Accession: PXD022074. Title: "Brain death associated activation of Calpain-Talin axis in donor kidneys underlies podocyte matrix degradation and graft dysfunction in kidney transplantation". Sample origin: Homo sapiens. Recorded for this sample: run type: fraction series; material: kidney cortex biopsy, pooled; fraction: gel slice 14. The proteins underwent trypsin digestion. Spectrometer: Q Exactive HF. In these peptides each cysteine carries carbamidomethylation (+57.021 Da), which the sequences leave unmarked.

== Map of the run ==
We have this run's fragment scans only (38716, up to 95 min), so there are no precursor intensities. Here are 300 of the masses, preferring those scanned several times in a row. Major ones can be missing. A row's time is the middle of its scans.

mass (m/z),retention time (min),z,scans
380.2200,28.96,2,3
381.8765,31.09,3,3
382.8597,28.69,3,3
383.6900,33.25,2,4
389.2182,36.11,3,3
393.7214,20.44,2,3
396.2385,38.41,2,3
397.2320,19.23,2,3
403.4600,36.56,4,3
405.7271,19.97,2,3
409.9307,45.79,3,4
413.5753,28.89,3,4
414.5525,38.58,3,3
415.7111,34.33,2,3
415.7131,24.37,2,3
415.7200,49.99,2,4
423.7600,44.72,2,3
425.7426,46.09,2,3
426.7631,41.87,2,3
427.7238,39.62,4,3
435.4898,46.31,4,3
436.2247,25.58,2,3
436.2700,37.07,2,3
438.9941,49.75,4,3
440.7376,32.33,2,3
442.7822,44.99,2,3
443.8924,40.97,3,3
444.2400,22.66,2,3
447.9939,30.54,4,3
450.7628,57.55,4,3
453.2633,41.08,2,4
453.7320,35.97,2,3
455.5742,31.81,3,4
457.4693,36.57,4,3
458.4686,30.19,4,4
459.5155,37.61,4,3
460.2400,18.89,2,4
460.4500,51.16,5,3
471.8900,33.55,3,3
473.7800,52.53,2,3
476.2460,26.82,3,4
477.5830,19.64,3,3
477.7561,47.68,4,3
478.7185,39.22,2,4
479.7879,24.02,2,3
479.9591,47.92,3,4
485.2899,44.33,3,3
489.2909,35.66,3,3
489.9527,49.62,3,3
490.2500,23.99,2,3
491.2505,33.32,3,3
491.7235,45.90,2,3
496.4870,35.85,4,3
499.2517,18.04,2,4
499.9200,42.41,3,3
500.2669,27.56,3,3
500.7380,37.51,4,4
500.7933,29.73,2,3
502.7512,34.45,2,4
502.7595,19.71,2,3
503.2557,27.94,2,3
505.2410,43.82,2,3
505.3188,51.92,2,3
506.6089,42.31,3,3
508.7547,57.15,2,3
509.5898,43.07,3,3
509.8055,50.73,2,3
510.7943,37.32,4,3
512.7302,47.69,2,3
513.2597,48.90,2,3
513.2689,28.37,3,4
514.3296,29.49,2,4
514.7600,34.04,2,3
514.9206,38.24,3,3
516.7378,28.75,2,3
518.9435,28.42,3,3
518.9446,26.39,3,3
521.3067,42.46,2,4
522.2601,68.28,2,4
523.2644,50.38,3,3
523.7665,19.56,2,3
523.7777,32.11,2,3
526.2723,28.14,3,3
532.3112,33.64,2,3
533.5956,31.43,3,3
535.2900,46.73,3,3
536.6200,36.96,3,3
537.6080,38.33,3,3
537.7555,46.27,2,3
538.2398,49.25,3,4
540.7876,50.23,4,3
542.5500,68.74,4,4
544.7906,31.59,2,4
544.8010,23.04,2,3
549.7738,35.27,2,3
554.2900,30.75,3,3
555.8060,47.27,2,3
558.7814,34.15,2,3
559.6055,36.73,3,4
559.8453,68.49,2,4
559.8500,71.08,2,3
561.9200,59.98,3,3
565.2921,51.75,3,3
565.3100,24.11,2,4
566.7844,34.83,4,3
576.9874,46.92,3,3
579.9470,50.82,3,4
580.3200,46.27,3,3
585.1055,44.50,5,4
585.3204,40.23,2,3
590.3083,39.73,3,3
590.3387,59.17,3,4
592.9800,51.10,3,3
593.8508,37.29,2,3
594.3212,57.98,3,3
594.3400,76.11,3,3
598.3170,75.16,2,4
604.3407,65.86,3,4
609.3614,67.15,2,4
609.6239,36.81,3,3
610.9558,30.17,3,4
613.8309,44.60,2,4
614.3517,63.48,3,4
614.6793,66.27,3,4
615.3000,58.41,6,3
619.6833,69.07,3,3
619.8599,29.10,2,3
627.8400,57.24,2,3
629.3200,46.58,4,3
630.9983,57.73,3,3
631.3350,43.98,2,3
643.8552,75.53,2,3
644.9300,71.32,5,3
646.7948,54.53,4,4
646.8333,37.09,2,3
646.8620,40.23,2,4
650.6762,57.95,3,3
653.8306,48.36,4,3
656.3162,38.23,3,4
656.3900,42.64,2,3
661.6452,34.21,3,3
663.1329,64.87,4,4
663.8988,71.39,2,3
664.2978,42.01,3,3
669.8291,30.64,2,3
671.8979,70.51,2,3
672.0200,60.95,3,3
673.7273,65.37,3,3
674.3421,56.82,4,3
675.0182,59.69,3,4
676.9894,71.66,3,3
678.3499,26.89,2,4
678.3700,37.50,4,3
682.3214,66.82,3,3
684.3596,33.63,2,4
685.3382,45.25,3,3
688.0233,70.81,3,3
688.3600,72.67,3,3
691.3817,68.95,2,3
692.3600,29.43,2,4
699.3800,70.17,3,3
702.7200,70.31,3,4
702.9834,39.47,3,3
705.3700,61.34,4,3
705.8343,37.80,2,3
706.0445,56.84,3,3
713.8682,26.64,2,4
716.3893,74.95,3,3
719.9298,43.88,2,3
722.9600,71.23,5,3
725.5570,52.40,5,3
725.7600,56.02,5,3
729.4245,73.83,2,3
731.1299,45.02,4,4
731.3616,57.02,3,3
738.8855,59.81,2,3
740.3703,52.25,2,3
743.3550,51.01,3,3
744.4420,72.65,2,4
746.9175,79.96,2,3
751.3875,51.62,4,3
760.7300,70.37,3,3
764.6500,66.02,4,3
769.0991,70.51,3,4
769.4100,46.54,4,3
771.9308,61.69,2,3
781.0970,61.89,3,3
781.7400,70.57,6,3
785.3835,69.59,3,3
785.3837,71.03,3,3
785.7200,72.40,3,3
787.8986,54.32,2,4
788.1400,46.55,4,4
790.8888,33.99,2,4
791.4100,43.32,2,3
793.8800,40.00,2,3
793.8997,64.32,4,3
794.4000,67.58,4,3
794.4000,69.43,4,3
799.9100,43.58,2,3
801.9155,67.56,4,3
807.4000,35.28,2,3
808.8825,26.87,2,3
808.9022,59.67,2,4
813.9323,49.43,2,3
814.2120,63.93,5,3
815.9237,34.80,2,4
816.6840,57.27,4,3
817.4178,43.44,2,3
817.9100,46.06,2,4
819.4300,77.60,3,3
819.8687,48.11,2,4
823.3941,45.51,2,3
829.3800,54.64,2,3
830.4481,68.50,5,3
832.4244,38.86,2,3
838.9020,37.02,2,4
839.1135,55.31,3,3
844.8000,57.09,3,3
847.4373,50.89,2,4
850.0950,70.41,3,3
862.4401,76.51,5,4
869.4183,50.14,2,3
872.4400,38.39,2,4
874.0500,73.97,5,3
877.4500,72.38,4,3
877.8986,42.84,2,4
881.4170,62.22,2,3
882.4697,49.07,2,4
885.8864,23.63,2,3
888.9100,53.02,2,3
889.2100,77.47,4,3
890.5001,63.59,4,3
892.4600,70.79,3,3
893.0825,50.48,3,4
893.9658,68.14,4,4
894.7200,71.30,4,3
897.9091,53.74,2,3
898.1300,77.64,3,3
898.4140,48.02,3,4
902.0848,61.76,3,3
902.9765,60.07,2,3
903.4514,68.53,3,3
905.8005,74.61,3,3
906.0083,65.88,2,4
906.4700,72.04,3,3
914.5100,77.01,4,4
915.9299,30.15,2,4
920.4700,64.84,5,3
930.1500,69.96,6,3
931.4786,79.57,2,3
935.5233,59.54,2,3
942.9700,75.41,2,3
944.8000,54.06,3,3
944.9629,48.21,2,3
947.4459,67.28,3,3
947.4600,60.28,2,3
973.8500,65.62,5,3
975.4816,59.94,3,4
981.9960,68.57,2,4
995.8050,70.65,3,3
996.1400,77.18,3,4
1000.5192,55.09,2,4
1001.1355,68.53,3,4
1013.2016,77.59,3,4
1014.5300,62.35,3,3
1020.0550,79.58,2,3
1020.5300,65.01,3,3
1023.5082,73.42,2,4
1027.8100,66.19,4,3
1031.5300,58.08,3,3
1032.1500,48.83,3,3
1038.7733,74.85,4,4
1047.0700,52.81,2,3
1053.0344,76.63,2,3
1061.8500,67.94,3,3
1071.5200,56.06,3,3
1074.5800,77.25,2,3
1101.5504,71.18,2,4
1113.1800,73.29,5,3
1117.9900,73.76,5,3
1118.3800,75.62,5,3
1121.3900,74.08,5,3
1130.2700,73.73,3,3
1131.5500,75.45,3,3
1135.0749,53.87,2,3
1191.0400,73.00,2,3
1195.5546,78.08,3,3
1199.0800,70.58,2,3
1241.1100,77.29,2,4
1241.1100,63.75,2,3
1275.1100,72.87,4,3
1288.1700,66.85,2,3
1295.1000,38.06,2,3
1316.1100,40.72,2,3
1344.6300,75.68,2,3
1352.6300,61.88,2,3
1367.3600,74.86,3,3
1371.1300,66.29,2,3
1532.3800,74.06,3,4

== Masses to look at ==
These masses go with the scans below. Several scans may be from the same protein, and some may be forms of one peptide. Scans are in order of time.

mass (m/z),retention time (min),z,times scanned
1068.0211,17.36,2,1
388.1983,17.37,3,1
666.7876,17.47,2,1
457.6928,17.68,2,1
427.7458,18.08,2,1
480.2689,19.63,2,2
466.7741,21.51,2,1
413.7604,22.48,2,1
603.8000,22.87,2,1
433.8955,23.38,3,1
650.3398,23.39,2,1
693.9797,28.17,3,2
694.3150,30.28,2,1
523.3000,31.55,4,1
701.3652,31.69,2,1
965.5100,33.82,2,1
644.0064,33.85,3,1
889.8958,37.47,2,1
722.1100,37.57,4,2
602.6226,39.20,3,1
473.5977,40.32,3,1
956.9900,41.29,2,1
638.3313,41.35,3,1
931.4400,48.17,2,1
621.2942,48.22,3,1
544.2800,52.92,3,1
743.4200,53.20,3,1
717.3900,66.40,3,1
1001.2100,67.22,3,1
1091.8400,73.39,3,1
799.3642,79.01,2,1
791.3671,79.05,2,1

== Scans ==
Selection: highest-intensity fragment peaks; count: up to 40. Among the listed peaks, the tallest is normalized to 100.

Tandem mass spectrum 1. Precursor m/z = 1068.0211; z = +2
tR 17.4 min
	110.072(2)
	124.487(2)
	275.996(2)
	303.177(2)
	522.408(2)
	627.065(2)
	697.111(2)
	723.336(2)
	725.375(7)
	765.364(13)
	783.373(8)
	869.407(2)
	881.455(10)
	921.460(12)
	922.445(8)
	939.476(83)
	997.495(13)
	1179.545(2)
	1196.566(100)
Fragment annotation: 939.48: b(10) | 1196.57: b(12) +QE | 922.45: y(7)-NH3 | 921.46: b(10)-H2O | 1179.55: b(12)-NH3
Rank 1: MLLSGGDPPAQEWFMVQTK (0.60)

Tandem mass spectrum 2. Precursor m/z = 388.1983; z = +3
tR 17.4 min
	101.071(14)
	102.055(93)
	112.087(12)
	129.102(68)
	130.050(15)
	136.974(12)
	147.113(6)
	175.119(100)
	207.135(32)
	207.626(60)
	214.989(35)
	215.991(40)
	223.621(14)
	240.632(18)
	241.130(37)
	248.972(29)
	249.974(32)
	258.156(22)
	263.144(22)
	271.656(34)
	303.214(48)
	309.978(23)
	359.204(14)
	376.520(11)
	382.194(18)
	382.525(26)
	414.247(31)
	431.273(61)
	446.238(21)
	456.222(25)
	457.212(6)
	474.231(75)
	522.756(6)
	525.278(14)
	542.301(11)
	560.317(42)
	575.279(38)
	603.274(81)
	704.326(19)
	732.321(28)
Fragment annotation: 175.12: y(1) +R | 303.21: y(2) +K | 431.27: y(3) +Q | 560.32: y(4) +E | 258.16: b(2) +TR | 474.23: b(4) +ES | 603.27: b(5) +E | 732.32: b(6) +E | 414.25: y(3)-NH3 | 207.63: y(3)-NH3^2+ | 542.30: y(4)-H2O | 271.66: y(4)-H2O^2+ | 522.76: y(8)-NH3^2+ | 241.13: b(2)-NH3 | 456.22: b(4)-H2O | 359.20: a(3) | 446.24: a(4) | 575.28: a(5) | 704.33: a(6) | 382.19: parent-H2O^3+ | 382.53: parent-NH3^3+ | 101.07: imm. Q | 102.06: imm. E | 112.09: imm. R-NH3
Rank 1: TRESEEQKR (0.99)

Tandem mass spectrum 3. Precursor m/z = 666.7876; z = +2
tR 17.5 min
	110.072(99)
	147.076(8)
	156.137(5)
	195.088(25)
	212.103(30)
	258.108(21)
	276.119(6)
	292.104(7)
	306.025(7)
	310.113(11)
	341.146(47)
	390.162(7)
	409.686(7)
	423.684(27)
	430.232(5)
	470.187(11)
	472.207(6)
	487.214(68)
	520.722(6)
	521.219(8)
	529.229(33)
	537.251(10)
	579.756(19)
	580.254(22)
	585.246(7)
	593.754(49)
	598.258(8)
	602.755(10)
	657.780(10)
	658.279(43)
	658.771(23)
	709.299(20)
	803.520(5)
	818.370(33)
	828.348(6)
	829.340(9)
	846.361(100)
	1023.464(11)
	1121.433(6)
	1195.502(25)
Fragment annotation: 147.08: y(1) +Q | 276.12: y(2) +E | 390.16: y(3) +N | 487.21: y(4) +P | 1023.46: y(8) | 1195.50: y(10) +GD | 598.26: y(10)^2+ | 195.09: b(2) +HG | 310.11: b(3) +D | 580.25: b(5) +NR | 709.30: b(6) +E | 846.36: b(7) +H | 423.68: b(7)^2+ | 472.21: b(8)^2+ +P | 529.23: b(9)^2+ +N | 593.75: b(10)^2+ +E | 258.11: y(2)-H2O | 470.19: y(4)-NH3 | 292.10: b(3)-H2O | 828.35: b(7)-H2O | 829.34: b(7)-NH3 | 520.72: b(9)-NH3^2+ | 585.25: b(10)-NH3^2+ | 818.37: a(7) | 657.78: parent-H2O^2+ | 658.28: parent-NH3^2+ | 212.10: int(PN) | 341.15: int(PNE) | 537.25: int(NREH) | 110.07: imm. H | 521.22: b(9)-NH3^2+ 13C
Rank 1: HGDNREHPNEQ (0.99)

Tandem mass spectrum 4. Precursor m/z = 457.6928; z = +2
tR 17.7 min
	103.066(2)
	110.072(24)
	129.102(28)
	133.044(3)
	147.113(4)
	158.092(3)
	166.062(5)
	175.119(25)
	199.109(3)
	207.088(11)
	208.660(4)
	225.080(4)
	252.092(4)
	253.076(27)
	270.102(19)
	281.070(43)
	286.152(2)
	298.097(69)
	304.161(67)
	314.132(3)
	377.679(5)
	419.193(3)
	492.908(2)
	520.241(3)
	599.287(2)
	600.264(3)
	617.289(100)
Fragment annotation: 175.12: y(1) +R | 304.16: y(2) +E | 419.19: y(3) +D | 520.24: y(4) +T | 617.29: y(5) +P | 377.68: y(6)^2+ +H | 298.10: b(2) +CH | 158.09: y(1)-NH3 | 286.15: y(2)-H2O | 599.29: y(5)-H2O | 600.26: y(5)-NH3 | 133.04: a(1) | 270.10: a(2) | 199.11: int(PT) | 110.07: imm. H
Rank 1: CHPTDER (0.99)

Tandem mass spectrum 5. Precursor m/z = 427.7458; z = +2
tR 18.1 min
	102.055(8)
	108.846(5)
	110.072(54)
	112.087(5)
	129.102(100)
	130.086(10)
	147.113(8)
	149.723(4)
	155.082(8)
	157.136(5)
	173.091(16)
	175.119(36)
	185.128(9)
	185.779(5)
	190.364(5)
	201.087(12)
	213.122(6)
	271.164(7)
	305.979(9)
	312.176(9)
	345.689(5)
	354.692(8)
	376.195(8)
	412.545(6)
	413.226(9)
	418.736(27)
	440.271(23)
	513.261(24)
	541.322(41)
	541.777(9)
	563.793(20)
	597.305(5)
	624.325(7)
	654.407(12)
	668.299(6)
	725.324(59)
Fragment annotation: 147.11: y(1) +K | 440.27: y(3) +HR | 541.32: y(4) +T | 271.16: y(4)^2+ | 654.41: y(5) +L | 201.09: b(2) +EA | 354.69: b(6)^2+ | 129.10: y(1)-H2O | 130.09: y(1)-NH3 | 345.69: b(6)-H2O^2+ | 102.06: a(1) | 173.09: a(2) | 418.74: parent-H2O^2+ | 110.07: imm. H | 112.09: imm. R-NH3
Rank 1: EALTHRK (0.60)

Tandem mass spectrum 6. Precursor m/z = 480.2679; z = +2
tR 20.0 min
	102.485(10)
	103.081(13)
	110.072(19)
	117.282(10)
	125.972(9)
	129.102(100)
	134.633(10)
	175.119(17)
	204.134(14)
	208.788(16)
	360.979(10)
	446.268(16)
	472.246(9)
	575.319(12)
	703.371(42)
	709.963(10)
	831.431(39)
Fragment annotation: 175.12: y(1) +R | 446.27: y(4) +SLA | 575.32: y(5) +E | 703.37: y(6) +Q | 831.43: y(7) +Q
Rank 1: KQQESLAR (0.99)

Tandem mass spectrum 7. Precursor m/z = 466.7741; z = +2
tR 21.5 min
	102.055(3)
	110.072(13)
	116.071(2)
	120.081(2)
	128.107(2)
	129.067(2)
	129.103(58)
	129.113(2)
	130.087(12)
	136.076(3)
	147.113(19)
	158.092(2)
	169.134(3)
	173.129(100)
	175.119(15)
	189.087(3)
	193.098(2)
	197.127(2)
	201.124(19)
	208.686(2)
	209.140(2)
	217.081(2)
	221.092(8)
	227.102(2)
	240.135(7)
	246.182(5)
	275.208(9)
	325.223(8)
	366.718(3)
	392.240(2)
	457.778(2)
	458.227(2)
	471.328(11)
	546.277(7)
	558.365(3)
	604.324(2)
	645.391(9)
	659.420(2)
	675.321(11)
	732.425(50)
Fragment annotation: 147.11: y(1) +K | 275.21: y(2) +K | 471.33: y(4) +PV | 558.37: y(5) +S | 645.39: y(6) +S | 732.43: y(7) +S | 366.72: y(7)^2+ | 201.12: b(2) +SL | 129.10: y(1)-H2O | 130.09: y(1)-NH3 | 173.13: a(2) | 169.13: int(PV-CO) | 197.13: int(PV) | 325.22: int(PVK)
Rank 1: SLSSSPVKK (0.99)

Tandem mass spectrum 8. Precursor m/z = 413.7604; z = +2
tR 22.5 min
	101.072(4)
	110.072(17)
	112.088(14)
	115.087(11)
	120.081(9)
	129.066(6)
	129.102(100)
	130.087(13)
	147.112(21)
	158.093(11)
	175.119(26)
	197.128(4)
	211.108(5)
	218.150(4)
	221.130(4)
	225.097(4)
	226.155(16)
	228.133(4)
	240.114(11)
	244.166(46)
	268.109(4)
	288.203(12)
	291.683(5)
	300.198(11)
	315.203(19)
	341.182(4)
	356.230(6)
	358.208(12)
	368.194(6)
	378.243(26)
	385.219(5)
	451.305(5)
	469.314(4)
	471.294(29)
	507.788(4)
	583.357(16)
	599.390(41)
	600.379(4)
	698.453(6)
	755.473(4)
Fragment annotation: 147.11: y(1) +K | 244.17: y(2) +P | 358.21: y(3) +N | 471.29: y(4) +I | 599.39: y(5) +K | 300.20: y(5)^2+ | 698.45: y(6) +V | 755.47: y(7) +G | 378.24: y(7)^2+ | 129.07: b(2) +AG | 228.13: b(3) +V | 356.23: b(4) +K | 469.31: b(5) +I | 583.36: b(6) +N | 129.10: y(1)-H2O | 130.09: y(1)-NH3 | 341.18: y(3)-NH3 | 291.68: y(5)-NH3^2+ | 451.31: b(5)-H2O | 226.16: b(5)-H2O^2+ | 101.07: a(2)
Rank 1: AGVKINPK (0.99)

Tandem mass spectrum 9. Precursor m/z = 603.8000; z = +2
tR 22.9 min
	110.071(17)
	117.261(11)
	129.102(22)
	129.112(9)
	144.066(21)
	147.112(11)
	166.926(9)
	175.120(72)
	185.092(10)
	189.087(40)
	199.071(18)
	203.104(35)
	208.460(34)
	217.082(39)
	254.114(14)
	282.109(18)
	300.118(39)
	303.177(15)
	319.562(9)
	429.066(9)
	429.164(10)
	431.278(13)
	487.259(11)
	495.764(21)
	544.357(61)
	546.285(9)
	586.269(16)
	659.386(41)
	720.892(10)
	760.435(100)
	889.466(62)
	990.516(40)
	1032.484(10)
Fragment annotation: 175.12: y(1) +R | 303.18: y(2) +Q | 431.28: y(3) +K | 544.36: y(4) +L | 659.39: y(5) +D | 760.44: y(6) +T | 889.47: y(7) +E | 990.52: y(8) +T | 495.76: y(8)^2+ | 546.29: y(9)^2+ +T | 217.08: b(2) +DT | 1032.48: b(9) | 487.26: y(8)-NH3^2+ | 199.07: b(2)-H2O | 300.12: b(3)-H2O | 429.16: b(4)-H2O | 189.09: a(2) | 185.09: int(TT-H2O) | 203.10: int(TT) | 129.11: imm. R
Rank 1: DTTETDLKQR (0.99)

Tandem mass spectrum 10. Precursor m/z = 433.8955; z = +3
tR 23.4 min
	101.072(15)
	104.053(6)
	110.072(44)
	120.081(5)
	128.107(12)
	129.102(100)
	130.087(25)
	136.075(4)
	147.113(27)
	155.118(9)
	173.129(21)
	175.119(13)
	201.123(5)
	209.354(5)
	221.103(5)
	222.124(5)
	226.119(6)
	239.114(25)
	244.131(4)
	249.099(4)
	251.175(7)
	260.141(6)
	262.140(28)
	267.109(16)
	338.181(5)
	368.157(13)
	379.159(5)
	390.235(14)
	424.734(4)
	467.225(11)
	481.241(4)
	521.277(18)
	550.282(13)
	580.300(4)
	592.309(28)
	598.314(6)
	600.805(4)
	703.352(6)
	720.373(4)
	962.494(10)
Fragment annotation: 147.11: y(1) +K | 262.14: y(2) +D | 390.24: y(3) +K | 521.28: y(4) +M | 592.31: y(5) +A | 720.37: y(6) +Q | 962.49: y(8) +EL | 550.28: y(9)^2+ +H | 600.81: y(10)^2+ +T | 201.12: b(2) +VT | 338.18: b(3) +H | 467.23: b(4) +E | 129.10: y(1)-H2O | 130.09: y(1)-NH3 | 244.13: y(2)-H2O | 703.35: y(6)-NH3 | 173.13: a(2) | 221.10: int(TH-H2O) | 239.11: int(TH) | 249.10: int(HE-H2O) | 260.14: int(MK) | 267.11: int(HE) | 368.16: int(THE) | 481.24: int(THEL) | 101.07: imm. Q | 104.05: imm. M | 110.07: imm. H
Rank 1: VTHELQAMKDK (0.99)

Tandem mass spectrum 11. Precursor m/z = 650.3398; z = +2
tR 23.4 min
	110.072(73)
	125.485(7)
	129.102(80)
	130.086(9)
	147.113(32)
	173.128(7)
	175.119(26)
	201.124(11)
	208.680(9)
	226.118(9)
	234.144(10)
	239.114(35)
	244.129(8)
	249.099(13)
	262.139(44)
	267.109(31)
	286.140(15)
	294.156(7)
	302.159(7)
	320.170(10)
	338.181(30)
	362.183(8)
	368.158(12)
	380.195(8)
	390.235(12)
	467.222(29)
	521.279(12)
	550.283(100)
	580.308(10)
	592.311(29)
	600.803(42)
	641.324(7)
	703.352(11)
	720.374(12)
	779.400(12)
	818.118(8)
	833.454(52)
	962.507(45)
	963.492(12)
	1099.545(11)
The same neutral mass as scan 10, in a different charge state and at about the same time. The peaks in common include that scan's y(2), y(3), y(4), y(5), y(6), y(8), y(9)^2+ and y(10)^2+.
Fragment annotation: 147.11: y(1) +K | 262.14: y(2) +D | 390.24: y(3) +K | 521.28: y(4) +M | 592.31: y(5) +A | 720.37: y(6) +Q | 833.45: y(7) +L | 962.51: y(8) +E | 1099.55: y(9) +H | 550.28: y(9)^2+ | 600.80: y(10)^2+ +T | 201.12: b(2) +VT | 338.18: b(3) +H | 467.22: b(4) +E | 580.31: b(5) +L | 779.40: b(7) +QA | 129.10: y(1)-H2O | 130.09: y(1)-NH3 | 244.13: y(2)-H2O | 703.35: y(6)-NH3 | 320.17: b(3)-H2O | 173.13: a(2) | 641.32: parent-H2O^2+ | 239.11: int(TH) | 249.10: int(HE-H2O) | 267.11: int(HE) | 362.18: int(HEL-H2O) | 368.16: int(THE) | 380.20: int(HEL) | 110.07: imm. H
Rank 1: VTHELQAMKDK (0.99)

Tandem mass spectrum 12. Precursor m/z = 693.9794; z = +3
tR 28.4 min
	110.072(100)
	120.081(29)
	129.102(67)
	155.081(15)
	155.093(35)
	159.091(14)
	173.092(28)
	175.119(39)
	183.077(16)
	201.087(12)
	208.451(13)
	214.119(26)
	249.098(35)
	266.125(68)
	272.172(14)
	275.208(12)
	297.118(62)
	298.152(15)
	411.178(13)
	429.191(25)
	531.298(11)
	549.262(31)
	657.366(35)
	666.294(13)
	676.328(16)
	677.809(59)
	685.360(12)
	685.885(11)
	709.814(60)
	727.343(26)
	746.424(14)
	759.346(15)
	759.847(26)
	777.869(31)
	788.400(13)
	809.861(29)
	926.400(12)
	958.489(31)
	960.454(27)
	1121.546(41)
Fragment annotation: 175.12: y(1) +R | 657.37: y(5) | 788.40: y(6) +M | 960.45: y(8) +GD | 549.26: y(9)^2+ +H | 666.29: y(11)^2+ +SM(ox) | 709.81: y(12)^2+ +S | 759.35: y(13)^2+ +V | 809.86: y(14)^2+ +T | 201.09: b(2) +EA | 677.81: y(12)-CH4SO^2+ | 727.34: y(13)-CH4SO^2+ | 777.87: y(14)-CH4SO^2+ | 183.08: b(2)-H2O | 297.12: b(3)-H2O | 173.09: a(2) | 110.07: imm. H | 120.08: imm. F | 759.85: y(13)^2+ 13C
Rank 1: EANFTVSSM(ox)HGDMPQKER (0.99)

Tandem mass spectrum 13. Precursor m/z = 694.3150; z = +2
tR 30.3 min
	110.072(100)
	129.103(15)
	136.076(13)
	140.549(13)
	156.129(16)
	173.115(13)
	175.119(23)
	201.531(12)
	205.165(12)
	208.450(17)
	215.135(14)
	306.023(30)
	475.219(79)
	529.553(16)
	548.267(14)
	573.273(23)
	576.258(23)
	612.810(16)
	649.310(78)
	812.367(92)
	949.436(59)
Fragment annotation: 175.12: y(1) +R | 649.31: y(5) | 812.37: y(6) +Y | 949.44: y(7) +H | 475.22: y(7)^2+ | 573.27: y(9)^2+ +PV | 576.26: b(5) | 548.27: a(5) | 110.07: imm. H | 136.08: imm. Y
Rank 1: (pyro)-QMPVHYGCKER (0.99)

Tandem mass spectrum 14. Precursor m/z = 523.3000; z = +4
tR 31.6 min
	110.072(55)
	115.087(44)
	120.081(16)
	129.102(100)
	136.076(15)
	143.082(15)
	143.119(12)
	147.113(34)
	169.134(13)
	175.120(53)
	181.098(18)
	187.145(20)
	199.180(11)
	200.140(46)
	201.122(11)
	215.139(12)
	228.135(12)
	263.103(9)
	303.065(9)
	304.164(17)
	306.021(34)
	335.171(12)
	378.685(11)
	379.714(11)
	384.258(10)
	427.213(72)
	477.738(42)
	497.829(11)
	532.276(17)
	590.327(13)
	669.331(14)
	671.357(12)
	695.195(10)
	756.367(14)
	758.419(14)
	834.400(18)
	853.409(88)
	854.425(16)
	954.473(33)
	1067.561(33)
Fragment annotation: 175.12: y(1) +R | 304.16: y(2) +E | 532.28: y(4) +VE | 669.33: y(5) +H | 335.17: y(5)^2+ | 756.37: y(6) +S | 378.69: y(6)^2+ | 853.41: y(7) +P | 427.21: y(7)^2+ | 954.47: y(8) +T | 477.74: y(8)^2+ | 1067.56: y(9) +I | 143.08: b(2) +AA | 115.09: a(2) | 187.15: int(IT-CO) | 200.14: int(NI-CO) | 215.14: int(IT) | 228.14: int(NI) | 110.07: imm. H
Rank 1: AATKKPVVNIITPSHVEER at M+1 (0.90) / AATKKPVVN(deam)IITPSHVEER (0.05)
A deamidated peptide is hard to tell from a heavier isotope of the unmodified one.

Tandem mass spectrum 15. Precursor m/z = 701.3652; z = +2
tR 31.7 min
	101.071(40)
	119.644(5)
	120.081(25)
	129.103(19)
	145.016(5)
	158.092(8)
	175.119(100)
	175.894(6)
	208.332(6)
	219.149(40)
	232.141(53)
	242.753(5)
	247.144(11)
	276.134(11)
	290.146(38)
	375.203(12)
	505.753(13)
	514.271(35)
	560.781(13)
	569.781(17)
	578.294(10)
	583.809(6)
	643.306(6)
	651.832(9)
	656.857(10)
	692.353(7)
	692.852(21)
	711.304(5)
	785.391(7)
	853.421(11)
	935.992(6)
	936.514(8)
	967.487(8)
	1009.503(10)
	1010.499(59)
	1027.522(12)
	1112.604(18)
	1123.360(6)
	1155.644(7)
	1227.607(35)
Fragment annotation: 175.12: y(1) +R | 290.15: y(2) +D | 1027.52: y(8) | 514.27: y(8)^2+ | 578.29: y(9)^2+ +Q | 651.83: y(10)^2+ +F | 247.14: b(2) +VF | 375.20: b(3) +Q | 1112.60: b(9) | 1227.61: b(10) +D | 158.09: y(1)-NH3 | 785.39: y(6)-NH3 | 1009.50: y(8)-H2O | 1010.50: y(8)-NH3 | 505.75: y(8)-NH3^2+ | 569.78: y(9)-NH3^2+ | 643.31: y(10)-NH3^2+ | 219.15: a(2) | 692.35: parent-H2O^2+ | 692.85: parent-NH3^2+ | 276.13: int(FQ) | 101.07: imm. Q | 120.08: imm. F
Rank 1: VFQPQNLREDR (0.98)

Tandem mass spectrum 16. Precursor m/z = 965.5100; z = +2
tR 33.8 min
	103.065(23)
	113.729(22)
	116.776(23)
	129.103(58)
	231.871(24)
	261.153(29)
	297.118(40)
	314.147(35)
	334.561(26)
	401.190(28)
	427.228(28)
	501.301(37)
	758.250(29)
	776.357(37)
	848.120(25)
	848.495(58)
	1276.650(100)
Fragment annotation: 501.30: y(4) | 848.50: y(7) +PHL | 1276.65: y(11) | 314.15: b(3) +QGQ | 427.23: b(4) +I | 129.10: y(1)-H2O | 297.12: b(3)-NH3
Rank 1: QGQIINPSEDPHLPKEK (0.90)

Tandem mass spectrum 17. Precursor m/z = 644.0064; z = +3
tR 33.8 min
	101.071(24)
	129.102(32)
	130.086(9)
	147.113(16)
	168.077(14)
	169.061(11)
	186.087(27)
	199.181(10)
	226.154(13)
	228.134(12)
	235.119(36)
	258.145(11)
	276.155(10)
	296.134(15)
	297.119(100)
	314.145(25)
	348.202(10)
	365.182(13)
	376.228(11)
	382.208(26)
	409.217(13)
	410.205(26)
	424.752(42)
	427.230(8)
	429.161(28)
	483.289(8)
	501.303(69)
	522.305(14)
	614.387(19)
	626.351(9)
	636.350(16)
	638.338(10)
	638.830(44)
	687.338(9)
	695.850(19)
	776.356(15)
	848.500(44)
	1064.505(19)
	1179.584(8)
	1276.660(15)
The same neutral mass as scan 16, in a different charge state and at about the same time. The peaks in common include scan 16's b(3), b(4), y(4), y(7) and y(11).
Fragment annotation: 147.11: y(1) +K | 276.16: y(2) +E | 501.30: y(4) +PK | 614.39: y(5) +L | 376.23: y(6)^2+ +H | 848.50: y(7) +P | 424.75: y(7)^2+ | 1276.66: y(11) | 638.83: y(11)^2+ | 695.85: y(12)^2+ +N | 186.09: b(2) +QG | 314.15: b(3) +Q | 427.23: b(4) +I | 129.10: y(1)-H2O | 130.09: y(1)-NH3 | 258.15: y(2)-H2O | 483.29: y(4)-H2O | 687.34: y(12)-NH3^2+ | 168.08: b(2)-H2O | 169.06: b(2)-NH3 | 296.13: b(3)-H2O | 297.12: b(3)-NH3 | 409.22: b(4)-H2O | 410.21: b(4)-NH3 | 522.31: b(5)-H2O | 636.35: b(6)-H2O | 1064.51: b(10)-H2O | 101.07: a(1) | 226.15: int(PK) | 228.13: int(IN) | 235.12: int(PH) | 348.20: int(PHL) | 429.16: int(PSED)
Rank 1: QGQIINPSEDPHLPKEK (0.99)

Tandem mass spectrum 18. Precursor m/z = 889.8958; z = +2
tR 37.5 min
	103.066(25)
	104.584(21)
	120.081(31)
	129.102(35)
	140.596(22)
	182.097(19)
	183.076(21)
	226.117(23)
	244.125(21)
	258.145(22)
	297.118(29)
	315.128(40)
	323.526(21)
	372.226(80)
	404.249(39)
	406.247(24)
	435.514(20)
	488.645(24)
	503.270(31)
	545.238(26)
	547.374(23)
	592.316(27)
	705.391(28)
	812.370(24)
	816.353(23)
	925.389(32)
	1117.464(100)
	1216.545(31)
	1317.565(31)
Fragment annotation: 372.23: y(3) +PQK | 503.27: y(4) +M | 812.37: y(7) +HGD | 1117.46: y(10) +SSM | 1216.55: y(11) +V | 315.13: b(3) +EAN | 129.10: y(1)-H2O | 258.15: y(2)-NH3 | 925.39: y(8)-H2O | 816.35: y(15)-H2O^2+ | 183.08: b(2)-H2O | 297.12: b(3)-H2O | 545.24: b(5)-H2O | 226.12: int(PQ) | 120.08: imm. F
Rank 1: EANFTVSSMHGDMPQK (0.90)

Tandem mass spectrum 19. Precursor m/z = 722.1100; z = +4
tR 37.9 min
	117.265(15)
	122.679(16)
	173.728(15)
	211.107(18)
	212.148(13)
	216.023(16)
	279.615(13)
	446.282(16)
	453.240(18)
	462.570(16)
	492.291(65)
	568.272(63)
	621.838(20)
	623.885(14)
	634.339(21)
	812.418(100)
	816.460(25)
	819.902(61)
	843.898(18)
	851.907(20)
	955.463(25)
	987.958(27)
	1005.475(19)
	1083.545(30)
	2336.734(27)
Fragment annotation: 955.46: y(9) | 1083.55: y(10) +K | 851.91: b(15)^2+
Rank 1: KGFSEGLWEIENNPTVKASGYQSSQK at M+1 (0.55)

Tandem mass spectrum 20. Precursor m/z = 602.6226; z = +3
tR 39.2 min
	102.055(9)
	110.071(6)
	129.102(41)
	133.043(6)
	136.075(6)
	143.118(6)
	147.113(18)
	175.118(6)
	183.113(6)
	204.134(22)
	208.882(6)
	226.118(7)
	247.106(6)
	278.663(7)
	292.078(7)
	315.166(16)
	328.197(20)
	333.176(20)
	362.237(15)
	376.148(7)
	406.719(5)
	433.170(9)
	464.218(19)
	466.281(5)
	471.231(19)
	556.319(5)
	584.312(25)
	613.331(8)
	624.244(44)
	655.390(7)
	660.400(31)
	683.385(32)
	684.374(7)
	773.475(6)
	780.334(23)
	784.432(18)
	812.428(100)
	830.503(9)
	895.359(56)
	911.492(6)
Fragment annotation: -
Rank 1: no peptide assigned

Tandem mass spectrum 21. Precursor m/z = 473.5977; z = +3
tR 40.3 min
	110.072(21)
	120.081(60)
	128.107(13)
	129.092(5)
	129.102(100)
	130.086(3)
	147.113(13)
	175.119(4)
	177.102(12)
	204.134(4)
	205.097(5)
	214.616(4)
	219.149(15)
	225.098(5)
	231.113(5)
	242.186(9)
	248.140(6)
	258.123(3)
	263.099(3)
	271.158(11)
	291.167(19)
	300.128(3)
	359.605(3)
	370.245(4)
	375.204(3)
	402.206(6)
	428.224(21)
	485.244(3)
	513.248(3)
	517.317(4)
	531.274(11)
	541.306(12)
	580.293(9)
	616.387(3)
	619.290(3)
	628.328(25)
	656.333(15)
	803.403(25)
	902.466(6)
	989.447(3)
Fragment annotation: 147.11: y(1) +K | 204.13: y(2) +G | 291.17: y(3) +S | 428.22: y(4) +H | 214.62: y(4)^2+ | 541.31: y(5) +L | 271.16: y(5)^2+ | 656.33: y(6) +D | 803.40: y(7) +F | 402.21: y(7)^2+ | 902.47: y(8) +V | 242.19: b(2) +LK | 370.25: b(3) +Q | 517.32: b(4) +F | 616.39: b(5) +V | 129.10: y(1)-H2O | 130.09: y(1)-NH3 | 580.29: y(10)-H2O^2+ | 628.33: b(11)-NH3^2+ | 225.10: int(HS) | 375.20: int(QFV) | 513.25: int(FDLH) | 110.07: imm. H | 120.08: imm. F
Rank 1: LKQFVFDLHSGK (0.99)

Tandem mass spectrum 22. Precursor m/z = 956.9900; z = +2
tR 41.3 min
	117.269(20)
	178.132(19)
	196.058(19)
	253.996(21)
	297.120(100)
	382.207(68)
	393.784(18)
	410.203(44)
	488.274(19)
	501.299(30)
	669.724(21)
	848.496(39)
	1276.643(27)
Relative to scan 17, this peptide measures about 17.03 Da lighter. Shared peaks include scan 17's y(4), y(7) and y(11). Moved by the same mass: scan 17's b(3) to 297.12, b(4) to 410.20.
Fragment annotation: 501.30: y(4) | 848.50: y(7) +PHL | 1276.64: y(11) | 297.12: b(3) +(pyro)-QGQ | 410.20: b(4) +I | 382.21: a(4)
Rank 1: (pyro)-QGQIINPSEDPHLPKEK (0.90)

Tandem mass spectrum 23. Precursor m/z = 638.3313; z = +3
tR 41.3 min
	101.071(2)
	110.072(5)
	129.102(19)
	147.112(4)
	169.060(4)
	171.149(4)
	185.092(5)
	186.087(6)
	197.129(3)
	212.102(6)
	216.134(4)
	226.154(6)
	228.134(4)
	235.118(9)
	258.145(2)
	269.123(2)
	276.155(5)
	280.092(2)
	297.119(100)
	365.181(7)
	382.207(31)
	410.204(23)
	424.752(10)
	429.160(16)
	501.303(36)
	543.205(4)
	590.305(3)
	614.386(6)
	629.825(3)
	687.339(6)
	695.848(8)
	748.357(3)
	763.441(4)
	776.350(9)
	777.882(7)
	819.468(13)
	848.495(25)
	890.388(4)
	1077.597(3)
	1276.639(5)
Same neutral mass as scan 22, in a different charge state and at about the same time. Recurring here: that scan's b(3), b(4), y(4), y(7) and y(11).
Fragment annotation: 147.11: y(1) +K | 276.16: y(2) +E | 501.30: y(4) +PK | 614.39: y(5) +L | 848.50: y(7) +PH | 424.75: y(7)^2+ | 590.31: y(10)^2+ +SED | 1276.64: y(11) +P | 695.85: y(12)^2+ +N | 169.06: b(2) +(pyro)-QG | 297.12: b(3) +Q | 410.20: b(4) +I | 129.10: y(1)-H2O | 258.15: y(2)-H2O | 629.83: y(11)-H2O^2+ | 687.34: y(12)-NH3^2+ | 280.09: b(3)-NH3 | 269.12: a(3) | 382.21: a(4) | 185.09: int(PS) | 186.09: int(GQ) | 212.10: int(NP) | 226.15: int(PK) | 228.13: int(IN) | 235.12: int(PH) | 429.16: int(PSED) | 101.07: imm. Q | 110.07: imm. H
Rank 1: (pyro)-QGQIINPSEDPHLPKEK (0.99)

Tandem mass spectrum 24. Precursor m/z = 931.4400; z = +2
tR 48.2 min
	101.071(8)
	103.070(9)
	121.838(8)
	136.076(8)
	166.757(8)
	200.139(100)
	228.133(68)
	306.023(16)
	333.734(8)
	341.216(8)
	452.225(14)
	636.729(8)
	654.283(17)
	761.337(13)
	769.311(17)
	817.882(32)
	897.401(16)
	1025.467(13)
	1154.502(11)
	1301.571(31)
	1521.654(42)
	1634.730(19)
Fragment annotation: 452.23: y(3) +NYR | 654.28: y(5) +SD | 769.31: y(6) +D | 897.40: y(7) +K | 1025.47: y(8) +Q | 1154.50: y(9) +E | 1301.57: y(10) +F | 1521.65: y(12) +GY | 761.34: y(12)^2+ | 1634.73: y(13) +I | 817.88: y(13)^2+ | 228.13: b(2) +NI | 341.22: b(3) +I | 200.14: a(2) | 101.07: imm. Q | 136.08: imm. Y
Rank 1: NIIGYFEQKDSDNYR (0.99)

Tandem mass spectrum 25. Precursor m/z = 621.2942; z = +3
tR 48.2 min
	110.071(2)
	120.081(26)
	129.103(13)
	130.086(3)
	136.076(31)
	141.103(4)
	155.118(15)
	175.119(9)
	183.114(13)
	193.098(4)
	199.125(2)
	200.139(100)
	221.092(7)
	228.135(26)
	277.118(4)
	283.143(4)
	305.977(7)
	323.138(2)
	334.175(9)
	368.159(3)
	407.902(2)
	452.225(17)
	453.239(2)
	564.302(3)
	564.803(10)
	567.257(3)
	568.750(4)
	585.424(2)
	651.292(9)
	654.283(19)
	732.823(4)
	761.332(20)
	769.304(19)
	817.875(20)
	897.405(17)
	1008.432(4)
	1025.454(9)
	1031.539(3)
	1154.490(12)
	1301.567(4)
Same neutral mass as scan 24, in a different charge state and at about the same time. Shared peaks include that scan's y(5), y(6), y(7), y(8), y(9), y(10), y(12)^2+ and y(13)^2+.
Fragment annotation: 175.12: y(1) +R | 452.23: y(3) +NY | 567.26: y(4) +D | 654.28: y(5) +S | 769.30: y(6) +D | 897.41: y(7) +K | 1025.45: y(8) +Q | 1154.49: y(9) +E | 1301.57: y(10) +F | 651.29: y(10)^2+ | 732.82: y(11)^2+ +Y | 761.33: y(12)^2+ +G | 817.88: y(13)^2+ +I | 228.14: b(2) +NI | 1008.43: y(8)-NH3 | 568.75: y(9)-H2O^2+ | 200.14: a(2) | 193.10: int(GY-CO) | 221.09: int(GY) | 277.12: int(FE) | 334.18: int(IGY) | 368.16: int(GYF) | 120.08: imm. F | 136.08: imm. Y
Rank 1: NIIGYFEQKDSDNYR (0.99)

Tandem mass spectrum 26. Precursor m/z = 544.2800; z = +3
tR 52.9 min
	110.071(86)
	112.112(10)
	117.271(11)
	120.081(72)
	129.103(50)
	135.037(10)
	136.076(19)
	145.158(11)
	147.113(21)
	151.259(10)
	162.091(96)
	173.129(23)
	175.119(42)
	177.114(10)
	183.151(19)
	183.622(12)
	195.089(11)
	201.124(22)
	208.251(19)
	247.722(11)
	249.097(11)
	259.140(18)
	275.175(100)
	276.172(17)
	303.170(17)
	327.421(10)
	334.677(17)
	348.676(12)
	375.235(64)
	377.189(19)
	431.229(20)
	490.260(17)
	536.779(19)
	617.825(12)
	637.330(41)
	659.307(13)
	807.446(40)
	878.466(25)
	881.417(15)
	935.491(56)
Fragment annotation: 175.12: y(1) +R | 375.24: y(3) +VT | 490.26: y(4) +D | 637.33: y(5) +F | 878.47: y(8) +AGL | 935.49: y(9) +G | 536.78: y(10)^2+ +H | 303.17: b(2) +(+26)-LY | 431.23: b(3) +Q | 348.68: b(5)^2+ +QH | 377.19: b(6)^2+ +G | 881.42: b(8) +AG | 259.14: y(2)-NH3 | 112.11: a(1) | 275.18: a(2) | 173.13: int(VT-CO) | 195.09: int(HG) | 201.12: int(VT) | 110.07: imm. H | 120.08: imm. F | 136.08: imm. Y
Rank 1: (+26)-LYQQHGAGLFDVTR (0.90)

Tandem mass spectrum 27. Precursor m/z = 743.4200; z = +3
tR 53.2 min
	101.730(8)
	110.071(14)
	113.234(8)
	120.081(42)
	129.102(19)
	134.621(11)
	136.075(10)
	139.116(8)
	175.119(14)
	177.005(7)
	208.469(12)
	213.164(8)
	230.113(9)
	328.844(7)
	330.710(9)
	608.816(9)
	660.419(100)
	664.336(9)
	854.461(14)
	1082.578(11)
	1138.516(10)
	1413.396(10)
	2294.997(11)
Fragment annotation: 175.12: y(1) +R | 660.42: y(5) | 330.71: y(5)^2+ | 854.46: b(7) | 1082.58: b(9) +LD | 664.34: b(12)^2+ +SGT | 230.11: int(TQ) | 120.08: imm. F
Rank 1: RLIINEDLDSGTQIPFIKR (0.90)

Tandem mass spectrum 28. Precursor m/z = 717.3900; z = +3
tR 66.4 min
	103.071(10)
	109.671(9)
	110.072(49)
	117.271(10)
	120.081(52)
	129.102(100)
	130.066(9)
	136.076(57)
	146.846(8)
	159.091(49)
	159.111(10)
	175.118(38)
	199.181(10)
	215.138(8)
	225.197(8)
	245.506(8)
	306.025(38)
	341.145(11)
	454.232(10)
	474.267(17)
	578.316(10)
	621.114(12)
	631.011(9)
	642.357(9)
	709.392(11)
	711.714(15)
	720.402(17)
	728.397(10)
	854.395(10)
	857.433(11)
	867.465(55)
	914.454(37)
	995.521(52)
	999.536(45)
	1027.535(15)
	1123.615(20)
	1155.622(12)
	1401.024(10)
Fragment annotation: 175.12: y(1) +R | 474.27: y(4) +AVE | 720.40: y(6) +FV | 867.47: y(7) +F | 995.52: y(8) +Q | 1123.62: y(9) +K | 728.40: b(6) | 857.43: b(7) +E | 914.45: b(8) +G | 1027.54: b(9) +I | 1155.62: b(10) +K | 578.32: b(10)^2+ | 642.36: b(11)^2+ +Q | 999.54: a(9) | 711.71: parent-NH3^3+ | 215.14: int(LT) | 120.08: imm. F
Rank 1: RDELTLEGIKQFFVAVER (0.99)

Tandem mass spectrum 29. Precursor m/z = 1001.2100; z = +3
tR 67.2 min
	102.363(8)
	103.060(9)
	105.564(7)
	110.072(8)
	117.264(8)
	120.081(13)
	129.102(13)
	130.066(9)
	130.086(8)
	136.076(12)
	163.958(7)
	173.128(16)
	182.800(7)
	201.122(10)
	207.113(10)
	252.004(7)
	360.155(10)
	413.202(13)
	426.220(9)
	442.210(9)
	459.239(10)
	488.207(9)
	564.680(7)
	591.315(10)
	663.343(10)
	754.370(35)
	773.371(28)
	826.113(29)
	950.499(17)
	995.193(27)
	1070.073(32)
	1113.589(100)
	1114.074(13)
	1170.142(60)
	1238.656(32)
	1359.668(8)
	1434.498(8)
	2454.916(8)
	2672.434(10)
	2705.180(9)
Fragment annotation: 1070.07: y(19)^2+ | 1113.59: y(20)^2+ +S | 1170.14: y(21)^2+ +L | 1238.66: y(22)^2+ +H | 413.20: b(3) +(ac)-LQE | 663.34: b(5) +LH | 950.50: b(8) +LSS | 995.19: parent-H2O^3+ | 173.13: int(LS-CO) | 201.12: int(LS) | 110.07: imm. H | 120.08: imm. F
Rank 1: (ac)-LQELHLSSNGLESLSPEFLRPVPQLR (0.40)

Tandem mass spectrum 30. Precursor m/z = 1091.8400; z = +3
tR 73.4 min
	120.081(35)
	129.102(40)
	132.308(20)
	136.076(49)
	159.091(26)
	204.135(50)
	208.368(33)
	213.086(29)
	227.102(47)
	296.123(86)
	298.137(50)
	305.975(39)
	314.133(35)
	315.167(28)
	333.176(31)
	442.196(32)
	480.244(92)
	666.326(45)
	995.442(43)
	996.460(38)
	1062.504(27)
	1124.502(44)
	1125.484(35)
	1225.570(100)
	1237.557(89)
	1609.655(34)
Fragment annotation: -
Rank 1: unknown

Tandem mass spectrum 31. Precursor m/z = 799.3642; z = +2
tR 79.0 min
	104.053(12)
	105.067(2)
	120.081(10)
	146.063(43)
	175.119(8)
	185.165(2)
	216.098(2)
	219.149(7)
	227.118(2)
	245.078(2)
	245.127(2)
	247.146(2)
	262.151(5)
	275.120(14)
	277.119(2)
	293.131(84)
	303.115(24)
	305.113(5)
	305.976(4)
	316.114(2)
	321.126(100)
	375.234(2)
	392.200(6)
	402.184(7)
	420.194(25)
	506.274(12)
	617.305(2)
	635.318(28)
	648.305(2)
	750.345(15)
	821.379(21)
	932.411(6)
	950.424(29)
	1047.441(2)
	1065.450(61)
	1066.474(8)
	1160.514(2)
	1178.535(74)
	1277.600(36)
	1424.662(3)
Fragment annotation: 175.12: y(1) +R | 262.15: y(2) +S | 375.23: y(3) +L | 506.27: y(4) +M | 635.32: y(5) +E | 750.35: y(6) +D | 821.38: y(7) +A | 950.42: y(8) +E | 1065.45: y(9) +D | 1178.54: y(10) +L | 1277.60: y(11) +V | 1424.66: y(12) +F | 321.13: b(2) +(+26)-M(ox)F | 420.19: b(3) +V | 648.31: b(5) +LD | 245.13: y(2)-NH3 | 617.31: y(5)-H2O | 932.41: y(8)-H2O | 1047.44: y(9)-H2O | 1160.51: y(10)-H2O | 303.12: b(2)-H2O | 402.18: b(3)-H2O | 146.06: a(1) | 293.13: a(2) | 392.20: a(3) | 219.15: int(FV-CO) | 245.08: int(DE) | 247.15: int(FV) | 316.11: int(DEA) | 104.05: imm. M | 120.08: imm. F
Rank 1: (+26)-M(ox)FVLDEADEMLSR (0.85)

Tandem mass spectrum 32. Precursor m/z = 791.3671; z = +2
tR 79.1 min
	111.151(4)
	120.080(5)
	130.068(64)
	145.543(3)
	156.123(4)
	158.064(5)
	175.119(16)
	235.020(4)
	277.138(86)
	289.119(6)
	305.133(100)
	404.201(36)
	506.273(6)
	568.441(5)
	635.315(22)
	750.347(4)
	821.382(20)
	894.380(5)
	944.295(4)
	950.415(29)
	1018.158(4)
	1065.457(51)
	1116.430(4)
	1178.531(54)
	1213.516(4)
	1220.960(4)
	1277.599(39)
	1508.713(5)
Against scan 31, the neutral mass is about 15.99 Da lighter. Shared peaks include that scan's y(4), y(5), y(6), y(7), y(8), y(9), y(10) and y(11). Moved by the same mass: that scan's b(2) to 305.13, b(3) to 404.20.
Fragment annotation: 175.12: y(1) +R | 506.27: y(4) +MLS | 635.32: y(5) +E | 750.35: y(6) +D | 821.38: y(7) +A | 950.42: y(8) +E | 1065.46: y(9) +D | 1178.53: y(10) +L | 1277.60: y(11) +V | 158.06: b(1) +(+26)-M | 305.13: b(2) +F | 404.20: b(3) +V | 130.07: a(1) | 277.14: a(2) | 120.08: imm. F
Rank 1: (+26)-MFVLDEADEMLSR (0.85)

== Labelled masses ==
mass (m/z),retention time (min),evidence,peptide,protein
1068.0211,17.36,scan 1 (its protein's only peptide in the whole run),MLLSGGDPPAQEWFMVQTK (uncertain),"NYNRIN, if the peptide is right (rests on one peptide)"
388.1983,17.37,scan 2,TRESEEQKR,GLUD1
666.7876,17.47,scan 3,HGDNREHPNEQ,CTBP2
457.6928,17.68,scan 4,CHPTDER,KYNU
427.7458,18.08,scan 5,EALTHRK (uncertain),-
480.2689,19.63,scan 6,KQQESLAR,BCKDHA
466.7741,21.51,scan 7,SLSSSPVKK,CDC42EP4
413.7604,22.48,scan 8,AGVKINPK,GLUD1 (or a close relative)
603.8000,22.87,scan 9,DTTETDLKQR,VWA8
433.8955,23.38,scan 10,VTHELQAMKDK,PSMC3
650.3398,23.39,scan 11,VTHELQAMKDK,PSMC3
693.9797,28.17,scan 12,EANFTVSSM(ox)HGDMPQKER,EIF4A3
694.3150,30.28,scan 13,(pyro)-QMPVHYGCKER,BCKDHA
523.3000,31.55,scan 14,AATKKPVVNIITPSHVEER at M+1,KYNU
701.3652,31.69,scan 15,VFQPQNLREDR,PARS2
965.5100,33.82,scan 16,QGQIINPSEDPHLPKEK,BCKDHA
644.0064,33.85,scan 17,QGQIINPSEDPHLPKEK,BCKDHA
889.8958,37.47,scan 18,EANFTVSSMHGDMPQK,EIF4A3
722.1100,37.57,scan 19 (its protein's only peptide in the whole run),KGFSEGLWEIENNPTVKASGYQSSQK at M+1 (uncertain),"HDGF, if the peptide is right (rests on one peptide)"
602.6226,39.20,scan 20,unknown,-
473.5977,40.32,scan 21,LKQFVFDLHSGK,ERP44
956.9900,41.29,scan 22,(pyro)-QGQIINPSEDPHLPKEK,BCKDHA
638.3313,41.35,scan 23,(pyro)-QGQIINPSEDPHLPKEK,BCKDHA
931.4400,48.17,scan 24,NIIGYFEQKDSDNYR,ERP44
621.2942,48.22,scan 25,NIIGYFEQKDSDNYR,ERP44
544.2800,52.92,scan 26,(+26)-LYQQHGAGLFDVTR,TPP1
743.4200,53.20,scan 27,RLIINEDLDSGTQIPFIKR,ARB2A
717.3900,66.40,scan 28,RDELTLEGIKQFFVAVER,EIF4A3
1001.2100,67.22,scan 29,(ac)-LQELHLSSNGLESLSPEFLRPVPQLR (only a guess),"LRG1, if the peptide is right"
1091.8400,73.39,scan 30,unknown,-
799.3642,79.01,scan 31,(+26)-M(ox)FVLDEADEMLSR,EIF4A1 (or a close relative)
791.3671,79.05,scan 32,(+26)-MFVLDEADEMLSR,EIF4A1 (or a close relative)

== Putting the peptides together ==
- Scans 2 and 8: 2 peptides of Glutamate dehydrogenase 1, mitochondrial (GLUD1, P00367). These scans cover residues 91-99 and 184-191 of its 558 residues. 1 of the peptides could also come from a close relative.
- Scans 4 and 14: 2 peptides of Kynureninase (KYNU, Q16719). These scans cover residues 22-28 and 381-399 of its 465 residues.
- Scans 6, 13, 16, 17, 22 and 23: 3 peptides of 2-oxoisovalerate dehydrogenase subunit alpha, mitochondrial (BCKDHA, P12694). These scans cover residues 85-101, 190-200 and 422-429 of its 445 residues.
- Scans 12, 18 and 28: 3 peptides of Eukaryotic initiation factor 4A-III (EIF4A3, P38919). These scans cover residues 243-260 and 299-316 of its 411 residues.
- Scans 21, 24 and 25: 2 peptides of Endoplasmic reticulum resident protein 44 (ERP44, Q9BS26). These scans cover residues 162-176 and 344-355 of its 406 residues.